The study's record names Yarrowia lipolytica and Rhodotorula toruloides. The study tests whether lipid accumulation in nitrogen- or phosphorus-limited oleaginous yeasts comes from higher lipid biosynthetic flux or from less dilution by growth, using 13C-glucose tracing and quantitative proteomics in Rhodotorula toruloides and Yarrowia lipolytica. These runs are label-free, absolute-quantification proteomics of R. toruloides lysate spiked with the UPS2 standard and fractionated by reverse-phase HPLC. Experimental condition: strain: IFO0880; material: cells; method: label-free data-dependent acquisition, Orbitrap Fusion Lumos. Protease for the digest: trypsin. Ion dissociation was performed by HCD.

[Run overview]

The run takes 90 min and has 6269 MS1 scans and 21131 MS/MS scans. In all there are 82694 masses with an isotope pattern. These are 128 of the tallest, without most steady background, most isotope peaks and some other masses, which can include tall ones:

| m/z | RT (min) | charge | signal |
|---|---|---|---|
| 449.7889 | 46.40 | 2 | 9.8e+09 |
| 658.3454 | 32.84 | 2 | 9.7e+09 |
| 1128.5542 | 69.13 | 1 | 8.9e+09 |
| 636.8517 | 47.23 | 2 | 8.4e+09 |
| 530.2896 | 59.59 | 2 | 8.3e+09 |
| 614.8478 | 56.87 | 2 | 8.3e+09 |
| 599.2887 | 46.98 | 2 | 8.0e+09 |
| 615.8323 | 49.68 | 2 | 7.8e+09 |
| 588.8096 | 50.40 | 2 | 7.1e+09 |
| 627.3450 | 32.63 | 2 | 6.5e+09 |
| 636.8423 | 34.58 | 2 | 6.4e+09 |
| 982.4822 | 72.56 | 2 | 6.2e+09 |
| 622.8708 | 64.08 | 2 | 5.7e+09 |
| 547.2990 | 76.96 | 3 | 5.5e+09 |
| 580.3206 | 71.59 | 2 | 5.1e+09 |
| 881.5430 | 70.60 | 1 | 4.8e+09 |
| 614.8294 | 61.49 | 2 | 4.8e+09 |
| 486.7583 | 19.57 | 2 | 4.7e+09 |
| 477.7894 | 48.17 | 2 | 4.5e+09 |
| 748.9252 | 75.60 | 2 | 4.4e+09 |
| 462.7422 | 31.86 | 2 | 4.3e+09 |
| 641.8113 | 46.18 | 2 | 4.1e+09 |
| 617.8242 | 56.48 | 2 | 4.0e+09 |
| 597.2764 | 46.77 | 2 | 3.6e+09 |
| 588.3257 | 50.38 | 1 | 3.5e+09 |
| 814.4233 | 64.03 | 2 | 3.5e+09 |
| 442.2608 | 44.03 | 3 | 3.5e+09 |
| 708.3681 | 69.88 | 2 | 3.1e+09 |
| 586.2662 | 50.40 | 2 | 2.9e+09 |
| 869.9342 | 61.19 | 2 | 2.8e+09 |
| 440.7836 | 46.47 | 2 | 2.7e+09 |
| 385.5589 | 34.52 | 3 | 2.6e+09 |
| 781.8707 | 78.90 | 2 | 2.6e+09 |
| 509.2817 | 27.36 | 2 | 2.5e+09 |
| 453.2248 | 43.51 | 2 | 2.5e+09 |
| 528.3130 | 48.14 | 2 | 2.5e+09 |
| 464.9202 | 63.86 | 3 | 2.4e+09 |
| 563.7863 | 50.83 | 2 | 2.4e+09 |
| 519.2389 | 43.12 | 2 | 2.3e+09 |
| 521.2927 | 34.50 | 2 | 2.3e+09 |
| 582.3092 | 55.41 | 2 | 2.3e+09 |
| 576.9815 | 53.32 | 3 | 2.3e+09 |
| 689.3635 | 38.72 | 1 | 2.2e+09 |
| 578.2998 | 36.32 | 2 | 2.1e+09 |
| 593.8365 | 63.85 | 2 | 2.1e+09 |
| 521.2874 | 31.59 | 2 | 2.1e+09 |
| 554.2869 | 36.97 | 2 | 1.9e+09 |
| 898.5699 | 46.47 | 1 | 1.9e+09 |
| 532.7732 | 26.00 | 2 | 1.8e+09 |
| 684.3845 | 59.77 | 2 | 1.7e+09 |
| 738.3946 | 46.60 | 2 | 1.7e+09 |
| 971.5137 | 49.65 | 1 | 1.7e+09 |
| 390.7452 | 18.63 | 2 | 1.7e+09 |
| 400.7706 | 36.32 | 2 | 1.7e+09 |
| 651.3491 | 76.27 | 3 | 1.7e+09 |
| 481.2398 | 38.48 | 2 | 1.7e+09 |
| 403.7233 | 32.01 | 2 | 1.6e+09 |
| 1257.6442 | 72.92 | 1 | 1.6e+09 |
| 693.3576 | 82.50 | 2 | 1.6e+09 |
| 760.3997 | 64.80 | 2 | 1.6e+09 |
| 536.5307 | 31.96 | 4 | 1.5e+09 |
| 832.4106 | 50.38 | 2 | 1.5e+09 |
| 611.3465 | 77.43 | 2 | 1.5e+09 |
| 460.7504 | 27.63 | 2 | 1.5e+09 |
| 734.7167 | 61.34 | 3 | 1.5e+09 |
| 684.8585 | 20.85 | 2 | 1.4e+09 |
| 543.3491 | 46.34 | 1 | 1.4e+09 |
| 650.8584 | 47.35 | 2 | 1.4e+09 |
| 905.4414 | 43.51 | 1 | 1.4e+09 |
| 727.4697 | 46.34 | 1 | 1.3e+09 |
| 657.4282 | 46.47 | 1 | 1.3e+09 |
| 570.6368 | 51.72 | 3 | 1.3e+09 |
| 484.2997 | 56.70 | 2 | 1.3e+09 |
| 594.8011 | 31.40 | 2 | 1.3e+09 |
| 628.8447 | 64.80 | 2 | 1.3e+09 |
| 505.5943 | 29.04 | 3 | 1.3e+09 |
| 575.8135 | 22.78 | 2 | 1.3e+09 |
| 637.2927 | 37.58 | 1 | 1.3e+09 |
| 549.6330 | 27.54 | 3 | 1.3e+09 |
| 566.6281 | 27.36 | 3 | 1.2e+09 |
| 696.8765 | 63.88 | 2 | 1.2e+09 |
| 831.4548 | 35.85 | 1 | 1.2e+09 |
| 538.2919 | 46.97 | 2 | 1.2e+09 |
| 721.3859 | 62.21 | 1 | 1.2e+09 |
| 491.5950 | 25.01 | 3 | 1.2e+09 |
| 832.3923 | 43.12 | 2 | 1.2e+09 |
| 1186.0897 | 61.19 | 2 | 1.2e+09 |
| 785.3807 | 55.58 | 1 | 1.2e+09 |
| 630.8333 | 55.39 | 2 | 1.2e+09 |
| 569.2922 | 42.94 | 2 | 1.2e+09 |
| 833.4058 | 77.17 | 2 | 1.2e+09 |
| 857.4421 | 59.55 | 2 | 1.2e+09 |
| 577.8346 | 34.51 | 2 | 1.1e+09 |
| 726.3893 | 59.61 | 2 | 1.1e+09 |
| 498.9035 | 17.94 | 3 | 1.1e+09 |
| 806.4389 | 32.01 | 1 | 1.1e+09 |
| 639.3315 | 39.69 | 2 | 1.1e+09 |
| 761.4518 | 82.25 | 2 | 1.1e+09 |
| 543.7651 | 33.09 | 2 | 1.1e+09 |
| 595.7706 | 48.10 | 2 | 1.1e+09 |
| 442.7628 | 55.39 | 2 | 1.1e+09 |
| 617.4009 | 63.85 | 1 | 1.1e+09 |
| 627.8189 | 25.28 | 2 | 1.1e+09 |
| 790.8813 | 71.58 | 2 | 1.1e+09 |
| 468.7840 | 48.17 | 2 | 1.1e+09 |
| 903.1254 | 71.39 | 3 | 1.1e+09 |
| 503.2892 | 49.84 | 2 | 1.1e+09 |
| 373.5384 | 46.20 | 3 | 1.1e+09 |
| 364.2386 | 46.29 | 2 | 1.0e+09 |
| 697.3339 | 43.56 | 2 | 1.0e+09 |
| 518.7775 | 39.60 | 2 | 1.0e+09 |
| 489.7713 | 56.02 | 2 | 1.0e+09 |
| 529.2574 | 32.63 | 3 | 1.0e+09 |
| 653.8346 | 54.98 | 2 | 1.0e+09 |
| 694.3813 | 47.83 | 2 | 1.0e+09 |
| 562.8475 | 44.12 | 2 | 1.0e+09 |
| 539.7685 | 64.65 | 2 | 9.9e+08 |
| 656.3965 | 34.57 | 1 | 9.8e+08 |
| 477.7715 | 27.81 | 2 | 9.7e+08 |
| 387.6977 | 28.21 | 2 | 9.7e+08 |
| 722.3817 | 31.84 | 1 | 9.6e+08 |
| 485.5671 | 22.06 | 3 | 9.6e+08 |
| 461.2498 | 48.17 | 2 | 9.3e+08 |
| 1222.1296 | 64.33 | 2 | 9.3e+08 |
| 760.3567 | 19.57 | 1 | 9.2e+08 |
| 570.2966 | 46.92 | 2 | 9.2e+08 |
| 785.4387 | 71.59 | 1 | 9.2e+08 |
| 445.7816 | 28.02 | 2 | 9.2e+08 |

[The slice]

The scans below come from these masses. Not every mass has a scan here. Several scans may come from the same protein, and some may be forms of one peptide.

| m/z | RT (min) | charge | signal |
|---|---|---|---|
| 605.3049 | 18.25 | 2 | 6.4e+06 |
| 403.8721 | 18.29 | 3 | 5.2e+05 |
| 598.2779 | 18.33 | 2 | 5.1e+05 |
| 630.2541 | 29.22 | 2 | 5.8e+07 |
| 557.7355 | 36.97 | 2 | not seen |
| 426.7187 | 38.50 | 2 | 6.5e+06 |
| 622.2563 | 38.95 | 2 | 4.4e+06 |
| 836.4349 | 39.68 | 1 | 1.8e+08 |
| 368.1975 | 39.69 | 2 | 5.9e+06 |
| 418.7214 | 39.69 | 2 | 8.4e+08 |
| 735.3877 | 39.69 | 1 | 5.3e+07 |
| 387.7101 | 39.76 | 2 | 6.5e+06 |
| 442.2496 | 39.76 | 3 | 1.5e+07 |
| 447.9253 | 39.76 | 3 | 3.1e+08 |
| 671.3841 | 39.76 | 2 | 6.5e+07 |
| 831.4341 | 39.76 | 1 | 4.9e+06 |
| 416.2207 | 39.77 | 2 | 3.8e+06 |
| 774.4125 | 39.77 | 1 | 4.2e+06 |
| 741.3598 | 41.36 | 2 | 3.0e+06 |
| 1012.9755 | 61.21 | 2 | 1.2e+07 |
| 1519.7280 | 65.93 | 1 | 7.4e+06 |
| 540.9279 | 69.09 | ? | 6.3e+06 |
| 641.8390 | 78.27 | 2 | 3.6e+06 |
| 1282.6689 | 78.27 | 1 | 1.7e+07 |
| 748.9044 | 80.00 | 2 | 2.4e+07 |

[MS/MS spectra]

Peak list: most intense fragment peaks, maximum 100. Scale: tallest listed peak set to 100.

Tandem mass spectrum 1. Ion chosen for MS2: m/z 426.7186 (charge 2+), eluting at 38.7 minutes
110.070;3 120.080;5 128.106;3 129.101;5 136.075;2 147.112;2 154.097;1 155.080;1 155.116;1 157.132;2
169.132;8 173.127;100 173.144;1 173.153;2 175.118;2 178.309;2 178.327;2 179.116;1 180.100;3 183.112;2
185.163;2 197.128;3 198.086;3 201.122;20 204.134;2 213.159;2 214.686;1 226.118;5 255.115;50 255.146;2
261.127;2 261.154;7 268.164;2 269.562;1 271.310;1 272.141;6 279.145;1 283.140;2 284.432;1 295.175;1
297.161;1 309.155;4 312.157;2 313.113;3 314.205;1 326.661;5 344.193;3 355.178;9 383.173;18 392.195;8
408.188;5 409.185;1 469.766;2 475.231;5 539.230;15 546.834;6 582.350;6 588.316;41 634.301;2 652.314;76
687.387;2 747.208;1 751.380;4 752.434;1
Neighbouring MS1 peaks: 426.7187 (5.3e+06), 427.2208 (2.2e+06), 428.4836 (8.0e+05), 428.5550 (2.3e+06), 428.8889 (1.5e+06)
What it could be:
* TVLM[Oxidation]MGGK (medium, 70%)
* TVLMM[Oxidation]GGK (very low, 30%)
Protein: Elongation factor 2 (AAT19DRAFT_14093, A0A2T0AAN7)
Ion assignments under the best match:
mz,ion
173.127,a2
652.314,y6
588.316,y6-CH4SO
201.122,b2
539.230,y5
392.195,y4
261.154,y3
475.231,y5-CH4SO
326.661,y6 2+
129.101,y1-H2O
751.380,y7
147.112,y1
185.163,int. VL-CO
261.127,int. LM[Oxidation]
687.387,y7-CH4SO
213.159,int. VL
204.134,y2
183.112,b2-H2O
314.205,b3

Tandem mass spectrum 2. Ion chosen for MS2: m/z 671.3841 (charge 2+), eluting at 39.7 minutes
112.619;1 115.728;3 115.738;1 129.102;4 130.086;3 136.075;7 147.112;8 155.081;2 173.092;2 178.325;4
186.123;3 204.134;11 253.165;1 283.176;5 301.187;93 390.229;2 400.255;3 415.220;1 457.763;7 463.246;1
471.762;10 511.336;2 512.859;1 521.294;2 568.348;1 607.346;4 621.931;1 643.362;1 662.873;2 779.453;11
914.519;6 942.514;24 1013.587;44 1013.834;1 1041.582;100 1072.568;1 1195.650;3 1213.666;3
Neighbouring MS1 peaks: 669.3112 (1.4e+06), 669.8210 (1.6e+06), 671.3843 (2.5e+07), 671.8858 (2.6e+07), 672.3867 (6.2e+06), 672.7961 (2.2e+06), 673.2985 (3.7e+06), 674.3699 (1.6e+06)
What it could be:
* IRIQGPNYVPGK (high, 99%)
Protein: Elongation factor 2 (AAT19DRAFT_14093, A0A2T0AAN7)
Ion assignments:
mz,ion
1041.582,b9
301.187,y3
1013.587,a9
942.514,b8
779.453,b7
204.134,y2
471.762,b8 2+
147.112,y1
136.075,immonium Y
914.519,a8
283.176,y3-H2O
129.102,y1-H2O
400.255,y4
1195.650,b11
130.086,y1-NH3
186.123,y2-H2O
155.081,int. GP
511.336,b4
521.294,b9 2+
662.873,p-NH3 2+
390.229,b7 2+
1072.568,y10
463.246,b8-NH3 2+
253.165,b2-NH3
568.348,b5

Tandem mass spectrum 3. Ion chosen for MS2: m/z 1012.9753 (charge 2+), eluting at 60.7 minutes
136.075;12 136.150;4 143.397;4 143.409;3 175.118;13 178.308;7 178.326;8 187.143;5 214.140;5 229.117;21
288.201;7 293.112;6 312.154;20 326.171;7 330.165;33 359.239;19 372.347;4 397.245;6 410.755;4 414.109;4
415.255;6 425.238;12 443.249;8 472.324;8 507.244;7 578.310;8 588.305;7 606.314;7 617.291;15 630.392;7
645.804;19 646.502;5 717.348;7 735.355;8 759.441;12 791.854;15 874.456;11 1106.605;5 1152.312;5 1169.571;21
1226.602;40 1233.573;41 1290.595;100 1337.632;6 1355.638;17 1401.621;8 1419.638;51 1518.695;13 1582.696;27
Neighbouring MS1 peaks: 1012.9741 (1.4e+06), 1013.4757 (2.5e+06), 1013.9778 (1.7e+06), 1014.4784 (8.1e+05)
What it could be:
* VETLYEGPM[Oxidation]DDESAIAIR (high, 99%)
Protein: Elongation factor 2 (AAT19DRAFT_14093, A0A2T0AAN7)
Ion assignments:
mz,ion
1290.595,y12
1419.638,y13
1233.573,y11
1226.602,y12-CH4SO
330.165,b3
1582.696,y14
229.117,b2
1169.571,y11-CH4SO
312.154,b3-H2O
645.804,y12 2+
359.239,y3
1355.638,y13-CH4SO
791.854,y14 2+
617.291,y11 2+
175.118,y1
1518.695,y14-CH4SO
425.238,b4-H2O
136.075,immonium Y
759.441,y7
874.456,y8
443.249,b4
1401.621,y13-H2O
472.324,y4
735.355,b6
606.314,b5
630.392,y6
588.305,b5-H2O
507.244,int. ETLY
288.201,y2
717.348,b6-H2O
293.112,int. YE
415.255,a4

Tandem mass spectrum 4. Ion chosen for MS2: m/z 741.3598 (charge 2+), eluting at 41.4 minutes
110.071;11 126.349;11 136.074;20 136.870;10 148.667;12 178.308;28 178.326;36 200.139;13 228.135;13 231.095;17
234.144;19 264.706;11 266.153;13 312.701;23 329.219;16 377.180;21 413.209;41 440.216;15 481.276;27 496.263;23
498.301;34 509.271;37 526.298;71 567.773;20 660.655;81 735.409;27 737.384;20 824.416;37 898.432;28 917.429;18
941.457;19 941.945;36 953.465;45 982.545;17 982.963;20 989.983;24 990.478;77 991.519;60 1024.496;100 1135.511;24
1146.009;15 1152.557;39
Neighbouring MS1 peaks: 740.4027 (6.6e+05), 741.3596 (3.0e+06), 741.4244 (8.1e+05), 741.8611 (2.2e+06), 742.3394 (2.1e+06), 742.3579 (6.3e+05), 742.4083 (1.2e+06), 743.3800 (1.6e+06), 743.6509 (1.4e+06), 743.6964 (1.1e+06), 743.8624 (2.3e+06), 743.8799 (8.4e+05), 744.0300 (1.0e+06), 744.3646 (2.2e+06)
What it could be:
* ETVQAESSMTALSK (high, 99%)
Protein: Elongation factor 2 (AAT19DRAFT_14093, A0A2T0AAN7)
Ion assignments:
mz,ion
1024.496,y10
953.465,y9
1152.557,y11
824.416,y8
1135.511,b11
567.773,y11-H2O 2+
737.384,y7
234.144,y2
231.095,b2
329.219,y3-H2O
440.216,b4-H2O

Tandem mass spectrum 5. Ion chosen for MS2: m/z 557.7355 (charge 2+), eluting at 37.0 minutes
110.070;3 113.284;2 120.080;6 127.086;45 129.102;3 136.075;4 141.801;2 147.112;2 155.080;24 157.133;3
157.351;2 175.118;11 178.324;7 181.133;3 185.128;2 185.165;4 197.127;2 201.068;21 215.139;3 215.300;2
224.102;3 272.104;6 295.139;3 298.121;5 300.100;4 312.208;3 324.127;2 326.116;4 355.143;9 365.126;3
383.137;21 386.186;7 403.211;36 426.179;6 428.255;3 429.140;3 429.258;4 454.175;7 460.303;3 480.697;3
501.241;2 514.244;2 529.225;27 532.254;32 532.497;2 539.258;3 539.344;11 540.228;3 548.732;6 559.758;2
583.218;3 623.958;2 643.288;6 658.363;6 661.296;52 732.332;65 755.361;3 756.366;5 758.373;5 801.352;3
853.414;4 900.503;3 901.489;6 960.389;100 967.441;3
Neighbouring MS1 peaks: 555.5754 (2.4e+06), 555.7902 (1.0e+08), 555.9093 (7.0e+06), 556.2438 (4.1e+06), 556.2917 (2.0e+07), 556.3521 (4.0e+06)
What it could be:
* GPC[Nethylmaleimide]AEEPMR (high, 99%)
Protein: Elongation factor 2 (AAT19DRAFT_14093, A0A2T0AAN7)
Ion assignments:
mz,ion
960.389,y7
732.332,y6
661.296,y5
127.086,a2
403.211,y3
532.254,y4
529.225,y8 2+
155.080,b2
383.137,b3
175.118,y1
355.143,a3
454.175,b4
386.186,y3-NH3
643.288,y5-H2O
426.179,a4
272.104,int. C[Nethylmaleimide]A-CO
548.732,p-H2O 2+
298.121,int. PC[Nethylmaleimide]-CO
326.116,int. PC[Nethylmaleimide]
300.100,int. C[Nethylmaleimide]A
365.126,b3-H2O
583.218,b5
480.697,y7 2+
429.140,int. C[Nethylmaleimide]AE
514.244,y4-H2O

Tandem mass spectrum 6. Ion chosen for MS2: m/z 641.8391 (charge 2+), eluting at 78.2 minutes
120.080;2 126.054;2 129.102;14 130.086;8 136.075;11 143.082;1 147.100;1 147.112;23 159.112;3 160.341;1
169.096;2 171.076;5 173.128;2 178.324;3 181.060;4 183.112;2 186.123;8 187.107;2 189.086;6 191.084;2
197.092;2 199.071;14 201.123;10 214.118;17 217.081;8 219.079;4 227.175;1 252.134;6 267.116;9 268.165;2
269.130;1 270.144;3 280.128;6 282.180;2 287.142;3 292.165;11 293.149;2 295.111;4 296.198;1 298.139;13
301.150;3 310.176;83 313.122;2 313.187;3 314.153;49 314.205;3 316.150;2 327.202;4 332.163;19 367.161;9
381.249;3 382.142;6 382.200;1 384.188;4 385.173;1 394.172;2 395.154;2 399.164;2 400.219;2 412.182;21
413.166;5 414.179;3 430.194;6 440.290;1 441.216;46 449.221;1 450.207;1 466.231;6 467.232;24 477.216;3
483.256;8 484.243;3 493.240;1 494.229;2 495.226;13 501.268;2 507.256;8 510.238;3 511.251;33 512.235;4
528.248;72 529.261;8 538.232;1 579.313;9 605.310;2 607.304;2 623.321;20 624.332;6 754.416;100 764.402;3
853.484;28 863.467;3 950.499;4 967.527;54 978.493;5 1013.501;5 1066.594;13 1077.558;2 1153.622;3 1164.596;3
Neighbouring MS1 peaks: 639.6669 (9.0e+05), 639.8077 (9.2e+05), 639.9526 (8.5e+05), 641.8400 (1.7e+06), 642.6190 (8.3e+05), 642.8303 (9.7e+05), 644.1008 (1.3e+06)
What it could be:
* ESVNVIISMYK (high, 99%)
Protein: Elongation factor 2 (AAT19DRAFT_14093, A0A2T0AAN7)
Ion assignments:
mz,ion
754.416,y6
310.176,y2
528.248,y4
967.527,y8
314.153,int. ISM-H2O
441.216,y3
511.251,b5-H2O
853.484,y7
147.112,y1
412.182,b4-H2O
623.321,y5-H2O
332.163,int. ISM
214.118,int. VN
129.102,y1-H2O
199.071,b2-H2O
1066.594,y9
495.226,int. ISMY
298.139,b3-H2O
136.075,immonium Y
292.165,y2-H2O
201.123,int. IS
267.116,int. MY-CO
217.081,b2
529.261,b5
130.086,y1-NH3
186.123,int. VN-CO
382.142,int. SMY
430.194,b4
189.086,a2
624.332,b6-H2O
413.166,b4-NH3
327.202,int. NVI
950.499,y8-NH3
219.079,int. SM
295.111,int. MY
512.235,b5-NH3
510.238,y4-H2O
159.112,int. SV-CO
1153.622,y10
301.150,int. SVN
313.187,int. VNV
314.205,int. IIS
191.084,int. SM-CO
173.128,int. IS-CO
169.096,int. SV-H2O
316.150,b3
183.112,int. IS-H2O
501.268,a5
187.107,int. SV
400.219,int. SVNV
293.149,y2-NH3
296.198,int. IIS-H2O
227.175,int. II

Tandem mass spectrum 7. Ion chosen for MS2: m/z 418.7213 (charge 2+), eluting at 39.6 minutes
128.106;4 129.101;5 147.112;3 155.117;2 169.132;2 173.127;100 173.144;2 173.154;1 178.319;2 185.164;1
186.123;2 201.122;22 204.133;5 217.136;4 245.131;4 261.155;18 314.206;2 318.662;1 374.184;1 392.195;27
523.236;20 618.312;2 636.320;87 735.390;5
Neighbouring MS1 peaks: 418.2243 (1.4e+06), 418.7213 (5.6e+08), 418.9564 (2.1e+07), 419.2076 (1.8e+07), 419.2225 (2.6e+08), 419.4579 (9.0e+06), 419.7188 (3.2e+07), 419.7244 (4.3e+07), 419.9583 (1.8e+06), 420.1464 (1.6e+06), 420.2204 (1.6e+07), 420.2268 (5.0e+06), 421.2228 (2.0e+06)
What it could be:
* TVLMMGGK (high, 99%)
Protein: Elongation factor 2 (AAT19DRAFT_14093, A0A2T0AAN7)
Ion assignments:
mz,ion
173.127,a2
636.320,y6
392.195,y4
201.122,b2
523.236,y5
261.155,y3
204.133,y2
735.390,y7
129.101,y1-H2O
245.131,int. LM
217.136,int. LM-CO
147.112,y1
314.206,b3
186.123,y2-H2O
374.184,y4-H2O
318.662,y6 2+

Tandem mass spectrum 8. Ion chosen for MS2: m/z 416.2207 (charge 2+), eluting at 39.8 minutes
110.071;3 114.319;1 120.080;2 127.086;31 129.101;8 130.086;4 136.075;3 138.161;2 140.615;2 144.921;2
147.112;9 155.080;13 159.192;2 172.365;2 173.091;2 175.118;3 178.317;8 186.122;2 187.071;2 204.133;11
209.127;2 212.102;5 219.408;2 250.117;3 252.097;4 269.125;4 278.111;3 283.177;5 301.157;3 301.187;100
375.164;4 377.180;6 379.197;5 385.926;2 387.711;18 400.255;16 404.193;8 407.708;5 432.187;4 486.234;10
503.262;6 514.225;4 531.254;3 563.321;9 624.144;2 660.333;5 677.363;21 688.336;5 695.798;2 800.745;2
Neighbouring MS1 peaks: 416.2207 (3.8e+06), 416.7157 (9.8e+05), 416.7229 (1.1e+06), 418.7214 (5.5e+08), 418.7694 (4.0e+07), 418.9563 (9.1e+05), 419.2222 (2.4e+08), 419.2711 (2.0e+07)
Compared with scan 2, the neutral mass is about 510.33 Da lighter. The two peak together, so the shorter may have broken off the longer in the ion source. The peaks in common include that scan's y1, y2, y3 and y4. Shifted by that mass: that scan's b7 to 269.125 (b3 here), b8 to 432.187 (b4 here), b9 to 531.254 (b5 here).
What it could be:
* GPNYVPGK (high, 99%)
Protein: Elongation factor 2 (AAT19DRAFT_14093, A0A2T0AAN7)
Ion assignments:
mz,ion
301.187,y3
127.086,a2
677.363,y6
387.711,y7 2+
400.255,y4
155.080,b2
204.133,y2
563.321,y5
147.112,y1
129.101,y1-H2O
404.193,a4
503.262,a5
377.180,int. NYV
660.333,y6-NH3
212.102,int. PN
407.708,p-NH3 2+
283.177,y3-H2O
379.197,y7-NH3 2+
269.125,b3
432.187,b4
130.086,y1-NH3
375.164,int. PNY
252.097,b3-NH3
514.225,b5-NH3
278.111,int. NY
531.254,b5
250.117,int. NY-CO
136.075,immonium Y
186.122,y2-H2O

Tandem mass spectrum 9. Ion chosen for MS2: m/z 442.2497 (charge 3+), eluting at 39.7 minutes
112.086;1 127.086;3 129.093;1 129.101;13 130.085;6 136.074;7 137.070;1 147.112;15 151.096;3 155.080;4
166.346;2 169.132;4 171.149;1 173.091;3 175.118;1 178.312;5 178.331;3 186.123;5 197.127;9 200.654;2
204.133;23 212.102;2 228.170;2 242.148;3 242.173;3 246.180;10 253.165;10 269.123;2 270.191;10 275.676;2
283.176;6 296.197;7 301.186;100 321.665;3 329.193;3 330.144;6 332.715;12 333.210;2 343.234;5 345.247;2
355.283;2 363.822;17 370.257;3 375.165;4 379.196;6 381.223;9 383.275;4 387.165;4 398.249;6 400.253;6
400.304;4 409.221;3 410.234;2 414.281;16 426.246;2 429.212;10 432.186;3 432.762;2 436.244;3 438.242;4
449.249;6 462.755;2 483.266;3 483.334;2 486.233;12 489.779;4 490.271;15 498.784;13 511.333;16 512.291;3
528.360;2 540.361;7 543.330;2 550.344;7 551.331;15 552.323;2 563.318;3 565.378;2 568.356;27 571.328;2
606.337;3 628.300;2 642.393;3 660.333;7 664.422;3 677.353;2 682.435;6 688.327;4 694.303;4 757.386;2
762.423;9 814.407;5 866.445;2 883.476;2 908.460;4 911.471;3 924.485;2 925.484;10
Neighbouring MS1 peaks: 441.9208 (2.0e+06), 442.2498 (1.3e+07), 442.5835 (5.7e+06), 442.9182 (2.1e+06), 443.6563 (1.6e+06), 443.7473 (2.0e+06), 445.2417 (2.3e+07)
Compared with scan 2, this peptide measures about 17.03 Da lighter. Recurring here: that scan's b4, b5, y1, y2, y3 and y4. Shifted by that mass: that scan's b7 to 762.423, b8 to 925.484.
What it could be:
* IRIQGPN[Ammonia-loss]YVPGK (medium, 75%)
Protein: Elongation factor 2 (AAT19DRAFT_14093, A0A2T0AAN7), if the peptide is right
Ion assignments:
mz,ion
301.186,y3
568.356,b5
204.133,y2
511.333,b4
147.112,y1
551.331,b5-NH3
129.101,y1-H2O
253.165,b2-NH3
270.191,b2
925.484,b8
197.127,int. VP
762.423,b7
136.074,immonium Y
550.344,b5-H2O
540.361,a5
660.333,y6
130.085,y1-NH3
400.253,y4
283.176,y3-H2O
398.249,int. RIQ
379.196,y7 2+
814.407,y8
186.123,y2-H2O
383.275,b3
155.080,int. GP
169.132,int. VP-CO
908.460,b8-NH3
151.096,y3 2+
563.318,y5
127.086,b2-NH3 2+
436.244,p-H2O 3+
242.148,int. IQ
275.676,b5-H2O 2+
757.386,y7
355.283,a3
333.210,b6 2+
112.086,immonium R-NH3

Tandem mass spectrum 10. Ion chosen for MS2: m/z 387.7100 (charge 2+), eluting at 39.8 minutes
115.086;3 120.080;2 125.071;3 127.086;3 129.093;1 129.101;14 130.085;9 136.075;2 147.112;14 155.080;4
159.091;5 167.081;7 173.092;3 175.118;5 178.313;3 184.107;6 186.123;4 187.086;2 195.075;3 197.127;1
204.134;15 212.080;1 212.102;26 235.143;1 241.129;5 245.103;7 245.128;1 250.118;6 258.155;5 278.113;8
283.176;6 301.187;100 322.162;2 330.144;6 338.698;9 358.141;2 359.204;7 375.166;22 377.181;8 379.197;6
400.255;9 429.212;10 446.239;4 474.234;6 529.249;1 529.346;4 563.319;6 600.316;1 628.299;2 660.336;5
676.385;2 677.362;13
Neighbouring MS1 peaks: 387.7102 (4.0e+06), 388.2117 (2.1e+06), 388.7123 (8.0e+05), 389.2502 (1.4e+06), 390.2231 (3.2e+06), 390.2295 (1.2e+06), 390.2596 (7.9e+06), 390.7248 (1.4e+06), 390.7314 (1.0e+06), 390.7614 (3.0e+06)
Compared with scan 8, this peptide measures about 57.02 Da lighter. The two peak together, so the shorter may have broken off the longer in the ion source. The peaks in common include scan 8's y1, y2, y3, y4, y5 and y6. Shifted by that mass: scan 8's b3 to 212.102 (b2 here), b4 to 375.166 (b3 here), b5 to 474.234 (b4 here).
What it could be:
* PNYVPGK (high, 99%)
Protein: Elongation factor 2 (AAT19DRAFT_14093, A0A2T0AAN7)
Ion assignments:
mz,ion
301.187,y3
212.102,b2
375.166,b3
204.134,y2
147.112,y1
129.101,y1-H2O
677.362,y6
130.085,y1-NH3
400.255,y4
278.113,int. NY
377.181,int. NYV
474.234,b4
563.319,y5
379.197,p-NH3 2+
283.176,y3-H2O
250.118,int. NY-CO
184.107,a2
660.336,y6-NH3
186.123,y2-H2O
446.239,a4
155.080,int. PG
127.086,int. PG-CO
195.075,b2-NH3
136.075,immonium Y
358.141,b3-NH3
197.127,int. VP

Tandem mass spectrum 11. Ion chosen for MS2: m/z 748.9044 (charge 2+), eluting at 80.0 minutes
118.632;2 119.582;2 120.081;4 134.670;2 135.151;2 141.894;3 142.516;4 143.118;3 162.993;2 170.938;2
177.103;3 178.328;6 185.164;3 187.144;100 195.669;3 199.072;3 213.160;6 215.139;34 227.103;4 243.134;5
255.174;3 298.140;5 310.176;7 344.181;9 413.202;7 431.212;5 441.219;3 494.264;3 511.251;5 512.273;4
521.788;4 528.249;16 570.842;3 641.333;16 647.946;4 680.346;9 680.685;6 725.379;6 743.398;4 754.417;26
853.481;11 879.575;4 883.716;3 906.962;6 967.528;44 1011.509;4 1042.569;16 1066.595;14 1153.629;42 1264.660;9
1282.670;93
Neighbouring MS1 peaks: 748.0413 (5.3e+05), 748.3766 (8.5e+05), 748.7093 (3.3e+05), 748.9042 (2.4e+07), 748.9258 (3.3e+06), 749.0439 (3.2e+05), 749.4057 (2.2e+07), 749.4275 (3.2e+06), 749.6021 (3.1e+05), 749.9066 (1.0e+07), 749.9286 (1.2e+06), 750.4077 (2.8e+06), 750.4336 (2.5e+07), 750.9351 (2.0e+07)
Relative to scan 6, the neutral mass is about 214.13 Da heavier. Recurring here: scan 6's y2, y3, y4, y6, y7, y8, y9 and y10. Shifted by that mass: scan 6's b2 to 431.212 (b4 here), b5 to 743.398 (b7 here).
What it could be:
* TIESVNVIISMYK (high, 99%)
Protein: Elongation factor 2 (AAT19DRAFT_14093, A0A2T0AAN7)
Ion assignments:
mz,ion
187.144,a2
1282.670,y11
967.528,y8
1153.629,y10
215.139,b2
754.417,y6
528.249,y4
641.333,y5
1066.595,y9
853.481,y7
344.181,b3
1264.660,y11-H2O
413.202,b4-H2O
310.176,y2
725.379,b7-H2O
213.160,int. VI
243.134,int. IE
431.212,b4
512.273,b5-H2O
743.398,b7
185.164,int. VI-CO
441.219,y3

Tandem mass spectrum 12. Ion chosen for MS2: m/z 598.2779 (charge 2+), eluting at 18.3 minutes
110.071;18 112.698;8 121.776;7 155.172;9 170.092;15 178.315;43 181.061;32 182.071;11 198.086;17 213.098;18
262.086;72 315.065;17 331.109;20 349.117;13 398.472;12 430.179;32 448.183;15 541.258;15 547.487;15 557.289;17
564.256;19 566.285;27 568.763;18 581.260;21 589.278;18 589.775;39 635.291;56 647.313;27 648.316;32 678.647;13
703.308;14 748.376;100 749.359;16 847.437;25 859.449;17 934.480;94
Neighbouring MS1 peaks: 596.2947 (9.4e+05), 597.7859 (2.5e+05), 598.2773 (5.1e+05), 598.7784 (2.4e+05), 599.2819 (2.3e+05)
What it could be:
* NM[Oxidation]SVIAHVDHG (high, 99%)
Protein: Elongation factor 2 (AAT19DRAFT_14093, A0A2T0AAN7)
Ion assignments:
mz,ion
748.376,y7
934.480,y9
262.086,b2
635.291,y6
589.775,p-NH3 2+
430.179,b4-H2O
566.285,p-CH4SO 2+
847.437,y8
331.109,b3-H2O
564.256,y5
213.098,y2
589.278,p-H2O 2+
110.071,immonium H
198.086,b2-CH4SO
448.183,b4
541.258,y10 2+
349.117,b3

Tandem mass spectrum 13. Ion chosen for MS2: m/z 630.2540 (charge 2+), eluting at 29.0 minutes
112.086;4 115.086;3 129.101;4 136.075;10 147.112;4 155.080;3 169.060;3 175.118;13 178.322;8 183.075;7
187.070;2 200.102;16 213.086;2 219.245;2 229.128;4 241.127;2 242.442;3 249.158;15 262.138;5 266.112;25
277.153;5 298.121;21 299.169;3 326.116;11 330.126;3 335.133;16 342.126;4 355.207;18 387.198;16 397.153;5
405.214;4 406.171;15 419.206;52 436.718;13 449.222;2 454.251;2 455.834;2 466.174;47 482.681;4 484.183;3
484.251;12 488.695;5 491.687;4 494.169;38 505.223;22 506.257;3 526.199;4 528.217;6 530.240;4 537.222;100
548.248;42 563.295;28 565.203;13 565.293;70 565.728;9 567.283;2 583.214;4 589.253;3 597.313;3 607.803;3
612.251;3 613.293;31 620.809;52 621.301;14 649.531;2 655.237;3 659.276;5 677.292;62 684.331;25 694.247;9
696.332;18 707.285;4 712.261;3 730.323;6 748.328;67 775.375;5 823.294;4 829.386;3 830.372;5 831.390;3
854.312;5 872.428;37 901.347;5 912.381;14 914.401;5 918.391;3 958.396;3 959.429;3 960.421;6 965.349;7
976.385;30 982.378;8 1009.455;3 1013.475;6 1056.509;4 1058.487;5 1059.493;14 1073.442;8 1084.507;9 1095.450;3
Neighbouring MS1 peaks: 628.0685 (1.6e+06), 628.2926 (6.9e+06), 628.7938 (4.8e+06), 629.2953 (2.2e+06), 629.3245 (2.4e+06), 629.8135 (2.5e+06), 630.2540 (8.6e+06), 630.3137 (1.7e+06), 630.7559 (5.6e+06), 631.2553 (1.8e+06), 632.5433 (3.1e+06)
Against scan 5, the neutral mass is about 145.04 Da heavier. The peaks in common include that scan's y1. Shifted by that mass: scan 5's y3 to 548.248 (y4 here), y4 to 677.292 (y5 here).
What it could be:
* EGPC[Nethylmaleimide]AEEPM[Oxidation]R (high, 99%)
Protein: Elongation factor 2 (AAT19DRAFT_14093, A0A2T0AAN7)
Ion assignments:
mz,ion
537.222,y8 2+
748.328,y6
677.292,y5
419.206,y3
548.248,y4
494.169,b4-H2O
613.293,y5-CH4SO
976.385,y7
266.112,b3-H2O
684.331,y6-CH4SO
505.223,y8-CH4SO 2+
298.121,int. PC[Nethylmaleimide]-CO
355.207,y3-CH4SO
912.381,y7-CH4SO
565.203,b5-H2O
175.118,y1
484.251,y4-CH4SO
326.116,int. PC[Nethylmaleimide]
694.247,b6-H2O
565.728,y9 2+
1073.442,y8
528.217,y8-H2O 2+
730.323,y6-H2O
397.153,int. PC[Nethylmaleimide]A
659.276,y5-H2O
488.695,y7 2+
530.240,y4-H2O
823.294,b7-H2O
583.214,b5
112.086,immonium R-NH3
526.199,int. PC[Nethylmaleimide]AE
169.060,b2-H2O
330.126,int. AEE
712.261,b6
655.237,int. PC[Nethylmaleimide]AEE
155.080,int. GP
187.070,b2

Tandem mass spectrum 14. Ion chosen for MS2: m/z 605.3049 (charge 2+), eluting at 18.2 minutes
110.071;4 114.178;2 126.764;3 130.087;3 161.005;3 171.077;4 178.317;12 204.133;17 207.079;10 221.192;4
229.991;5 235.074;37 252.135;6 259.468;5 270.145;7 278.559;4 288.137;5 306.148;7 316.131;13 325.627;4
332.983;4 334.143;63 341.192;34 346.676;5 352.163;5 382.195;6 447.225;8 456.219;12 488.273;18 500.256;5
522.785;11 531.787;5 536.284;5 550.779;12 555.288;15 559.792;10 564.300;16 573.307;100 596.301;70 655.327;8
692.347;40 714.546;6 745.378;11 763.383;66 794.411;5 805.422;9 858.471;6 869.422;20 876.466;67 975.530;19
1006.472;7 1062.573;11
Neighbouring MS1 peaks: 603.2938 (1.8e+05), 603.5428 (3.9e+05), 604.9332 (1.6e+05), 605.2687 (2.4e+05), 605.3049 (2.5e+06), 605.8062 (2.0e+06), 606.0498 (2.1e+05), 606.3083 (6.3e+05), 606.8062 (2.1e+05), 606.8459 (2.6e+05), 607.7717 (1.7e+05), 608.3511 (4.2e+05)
What it could be:
* M[Oxidation]SVIAHVDHGK (high, 99%)
Protein: Elongation factor 2 (AAT19DRAFT_14093, A0A2T0AAN7)
Ion assignments:
mz,ion
573.307,p-CH4SO 2+
596.301,p-H2O 2+
876.466,y8
763.383,y7
334.143,b3
692.347,y6
235.074,b2
341.192,y3
869.422,b8
975.530,y9
488.273,y9 2+
204.133,y2
555.288,y5
316.131,b3-H2O
456.219,y4
745.378,y7-H2O
522.785,y10-H2O 2+
1062.573,y10
207.079,a2
805.422,b8-CH4SO
655.327,b6
447.225,b4
1006.472,b9
306.148,a3
270.145,b3-CH4SO
382.195,y7 2+
346.676,y6 2+
531.787,y10 2+
500.256,b5-H2O
352.163,int. HVD
171.077,b2-CH4SO
110.071,immonium H
130.087,y1-NH3

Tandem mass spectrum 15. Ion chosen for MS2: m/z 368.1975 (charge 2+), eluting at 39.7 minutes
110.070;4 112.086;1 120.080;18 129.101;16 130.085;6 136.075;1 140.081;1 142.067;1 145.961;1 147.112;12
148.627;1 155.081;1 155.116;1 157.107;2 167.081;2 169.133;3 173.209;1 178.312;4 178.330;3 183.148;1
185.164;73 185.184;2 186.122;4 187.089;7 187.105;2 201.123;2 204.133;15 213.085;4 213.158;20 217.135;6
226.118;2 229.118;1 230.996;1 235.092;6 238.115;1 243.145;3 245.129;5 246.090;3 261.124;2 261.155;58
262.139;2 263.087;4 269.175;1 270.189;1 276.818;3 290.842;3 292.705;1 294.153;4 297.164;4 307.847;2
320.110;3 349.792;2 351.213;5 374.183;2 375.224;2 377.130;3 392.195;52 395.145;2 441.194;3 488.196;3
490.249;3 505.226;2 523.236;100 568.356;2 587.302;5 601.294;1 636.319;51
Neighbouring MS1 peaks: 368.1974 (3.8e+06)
Compared with scan 7, this peptide measures about 101.05 Da lighter. The two peak together, so the shorter may have broken off the longer in the ion source. Shared peaks include scan 7's y1, y2, y3, y4, y5 and y6. Moved by the same mass: that scan's b3 to 213.158 (b2 here).
What it could be:
* VLMMGGK (high, 99%)
Protein: Elongation factor 2 (AAT19DRAFT_14093, A0A2T0AAN7)
Ion assignments:
mz,ion
523.236,y5
185.164,a2
261.155,y3
392.195,y4
636.319,y6
213.158,b2
129.101,y1-H2O
204.133,y2
147.112,y1
217.135,int. LM-CO
235.092,int. MM-CO
130.085,y1-NH3
245.129,int. LM
263.087,int. MM
186.122,y2-H2O
243.145,y3-H2O
320.110,int. MMG
377.130,int. MMGG
246.090,int. MGG
374.183,y4-H2O
187.105,y2-NH3

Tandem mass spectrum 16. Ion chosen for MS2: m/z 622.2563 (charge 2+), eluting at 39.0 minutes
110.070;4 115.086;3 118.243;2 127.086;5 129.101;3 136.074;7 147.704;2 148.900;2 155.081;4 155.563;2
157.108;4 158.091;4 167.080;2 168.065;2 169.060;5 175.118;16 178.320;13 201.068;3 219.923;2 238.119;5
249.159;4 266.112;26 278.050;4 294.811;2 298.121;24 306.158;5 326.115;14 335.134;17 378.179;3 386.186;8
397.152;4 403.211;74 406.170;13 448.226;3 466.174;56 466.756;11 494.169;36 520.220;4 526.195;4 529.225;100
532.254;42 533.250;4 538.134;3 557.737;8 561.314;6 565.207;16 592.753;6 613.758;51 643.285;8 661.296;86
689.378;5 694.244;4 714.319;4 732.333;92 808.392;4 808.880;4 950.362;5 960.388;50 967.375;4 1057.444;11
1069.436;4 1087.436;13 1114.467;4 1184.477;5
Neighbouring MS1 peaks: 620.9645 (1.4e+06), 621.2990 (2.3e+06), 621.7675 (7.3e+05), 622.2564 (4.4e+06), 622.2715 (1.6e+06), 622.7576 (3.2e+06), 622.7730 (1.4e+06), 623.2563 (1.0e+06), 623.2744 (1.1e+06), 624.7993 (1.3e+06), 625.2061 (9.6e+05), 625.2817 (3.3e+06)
Against scan 13, the neutral mass is about 16.00 Da lighter. Recurring here: scan 13's y1. Moved by the same mass: scan 13's y3 to 403.211, y4 to 532.254, y5 to 661.296, y6 to 732.333, y7 to 960.388.
What it could be:
* EGPC[Nethylmaleimide]AEEPMR (high, 99%)
Protein: Elongation factor 2 (AAT19DRAFT_14093, A0A2T0AAN7)
Ion assignments:
mz,ion
529.225,y8 2+
732.333,y6
661.296,y5
403.211,y3
960.388,y7
532.254,y4
494.169,b4-H2O
266.112,b3-H2O
298.121,int. PC[Nethylmaleimide]-CO
175.118,y1
565.207,b5-H2O
326.115,int. PC[Nethylmaleimide]
1057.444,y8
557.737,y9 2+
386.186,y3-NH3
643.285,y5-H2O
169.060,b2-H2O
127.086,int. GP-CO
306.158,y2
397.152,int. PC[Nethylmaleimide]A
157.108,y1-H2O
520.220,y8-H2O 2+
694.244,b6-H2O
714.319,y6-H2O
526.195,int. PC[Nethylmaleimide]AE
158.091,y1-NH3
155.081,int. GP
1114.467,y9

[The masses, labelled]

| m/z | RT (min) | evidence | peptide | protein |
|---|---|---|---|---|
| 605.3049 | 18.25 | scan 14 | M[Oxidation]SVIAHVDHGK | Elongation factor 2 (A0A2T0AAN7) |
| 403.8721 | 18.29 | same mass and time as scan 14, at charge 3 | M[Oxidation]SVIAHVDHGK | Elongation factor 2 (A0A2T0AAN7) |
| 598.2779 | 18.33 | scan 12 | NM[Oxidation]SVIAHVDHG | Elongation factor 2 (A0A2T0AAN7) |
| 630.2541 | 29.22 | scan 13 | EGPC[Nethylmaleimide]AEEPM[Oxidation]R | Elongation factor 2 (A0A2T0AAN7) |
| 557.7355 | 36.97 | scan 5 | GPC[Nethylmaleimide]AEEPMR | Elongation factor 2 (A0A2T0AAN7) |
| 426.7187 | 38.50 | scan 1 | TVLM[Oxidation]MGGK (site uncertain) | Elongation factor 2 (A0A2T0AAN7) |
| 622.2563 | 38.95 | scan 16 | EGPC[Nethylmaleimide]AEEPMR | Elongation factor 2 (A0A2T0AAN7) |
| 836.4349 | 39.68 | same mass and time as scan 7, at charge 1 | TVLMMGGK | Elongation factor 2 (A0A2T0AAN7) |
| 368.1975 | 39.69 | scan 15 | VLMMGGK | Elongation factor 2 (A0A2T0AAN7) |
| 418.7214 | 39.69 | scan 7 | TVLMMGGK | Elongation factor 2 (A0A2T0AAN7) |
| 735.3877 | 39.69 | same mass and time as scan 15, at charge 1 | VLMMGGK | Elongation factor 2 (A0A2T0AAN7) |
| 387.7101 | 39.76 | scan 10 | PNYVPGK | Elongation factor 2 (A0A2T0AAN7) |
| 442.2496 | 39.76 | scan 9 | IRIQGPN[Ammonia-loss]YVPGK (uncertain) | Elongation factor 2 (A0A2T0AAN7), if the peptide is right |
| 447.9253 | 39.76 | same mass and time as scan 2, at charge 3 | IRIQGPNYVPGK | Elongation factor 2 (A0A2T0AAN7) |
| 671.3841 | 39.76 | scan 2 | IRIQGPNYVPGK | Elongation factor 2 (A0A2T0AAN7) |
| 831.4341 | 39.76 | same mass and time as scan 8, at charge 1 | GPNYVPGK | Elongation factor 2 (A0A2T0AAN7) |
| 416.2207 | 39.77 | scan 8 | GPNYVPGK | Elongation factor 2 (A0A2T0AAN7) |
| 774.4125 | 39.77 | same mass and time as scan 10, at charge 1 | PNYVPGK | Elongation factor 2 (A0A2T0AAN7) |
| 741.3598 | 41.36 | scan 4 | ETVQAESSMTALSK | Elongation factor 2 (A0A2T0AAN7) |
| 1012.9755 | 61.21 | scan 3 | VETLYEGPM[Oxidation]DDESAIAIR | Elongation factor 2 (A0A2T0AAN7) |
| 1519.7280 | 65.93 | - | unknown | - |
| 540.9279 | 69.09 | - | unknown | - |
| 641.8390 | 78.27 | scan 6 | ESVNVIISMYK | Elongation factor 2 (A0A2T0AAN7) |
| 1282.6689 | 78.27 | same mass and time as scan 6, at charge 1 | ESVNVIISMYK | Elongation factor 2 (A0A2T0AAN7) |
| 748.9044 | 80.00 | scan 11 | TIESVNVIISMYK | Elongation factor 2 (A0A2T0AAN7) |

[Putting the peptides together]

- Scans 1, 2, 3, 4, 5, 6, 7, 8, 10, 11, 12, 13, 14, 15 and 16: 13 peptides of Elongation factor 2 (AAT19DRAFT_14093, A0A2T0AAN7). These scans cover residues 65-76, 225-237, 397-414, 455-466, 478-485, 609-622 and 717-726 of its 886 residues. Scan 9 may belong here too.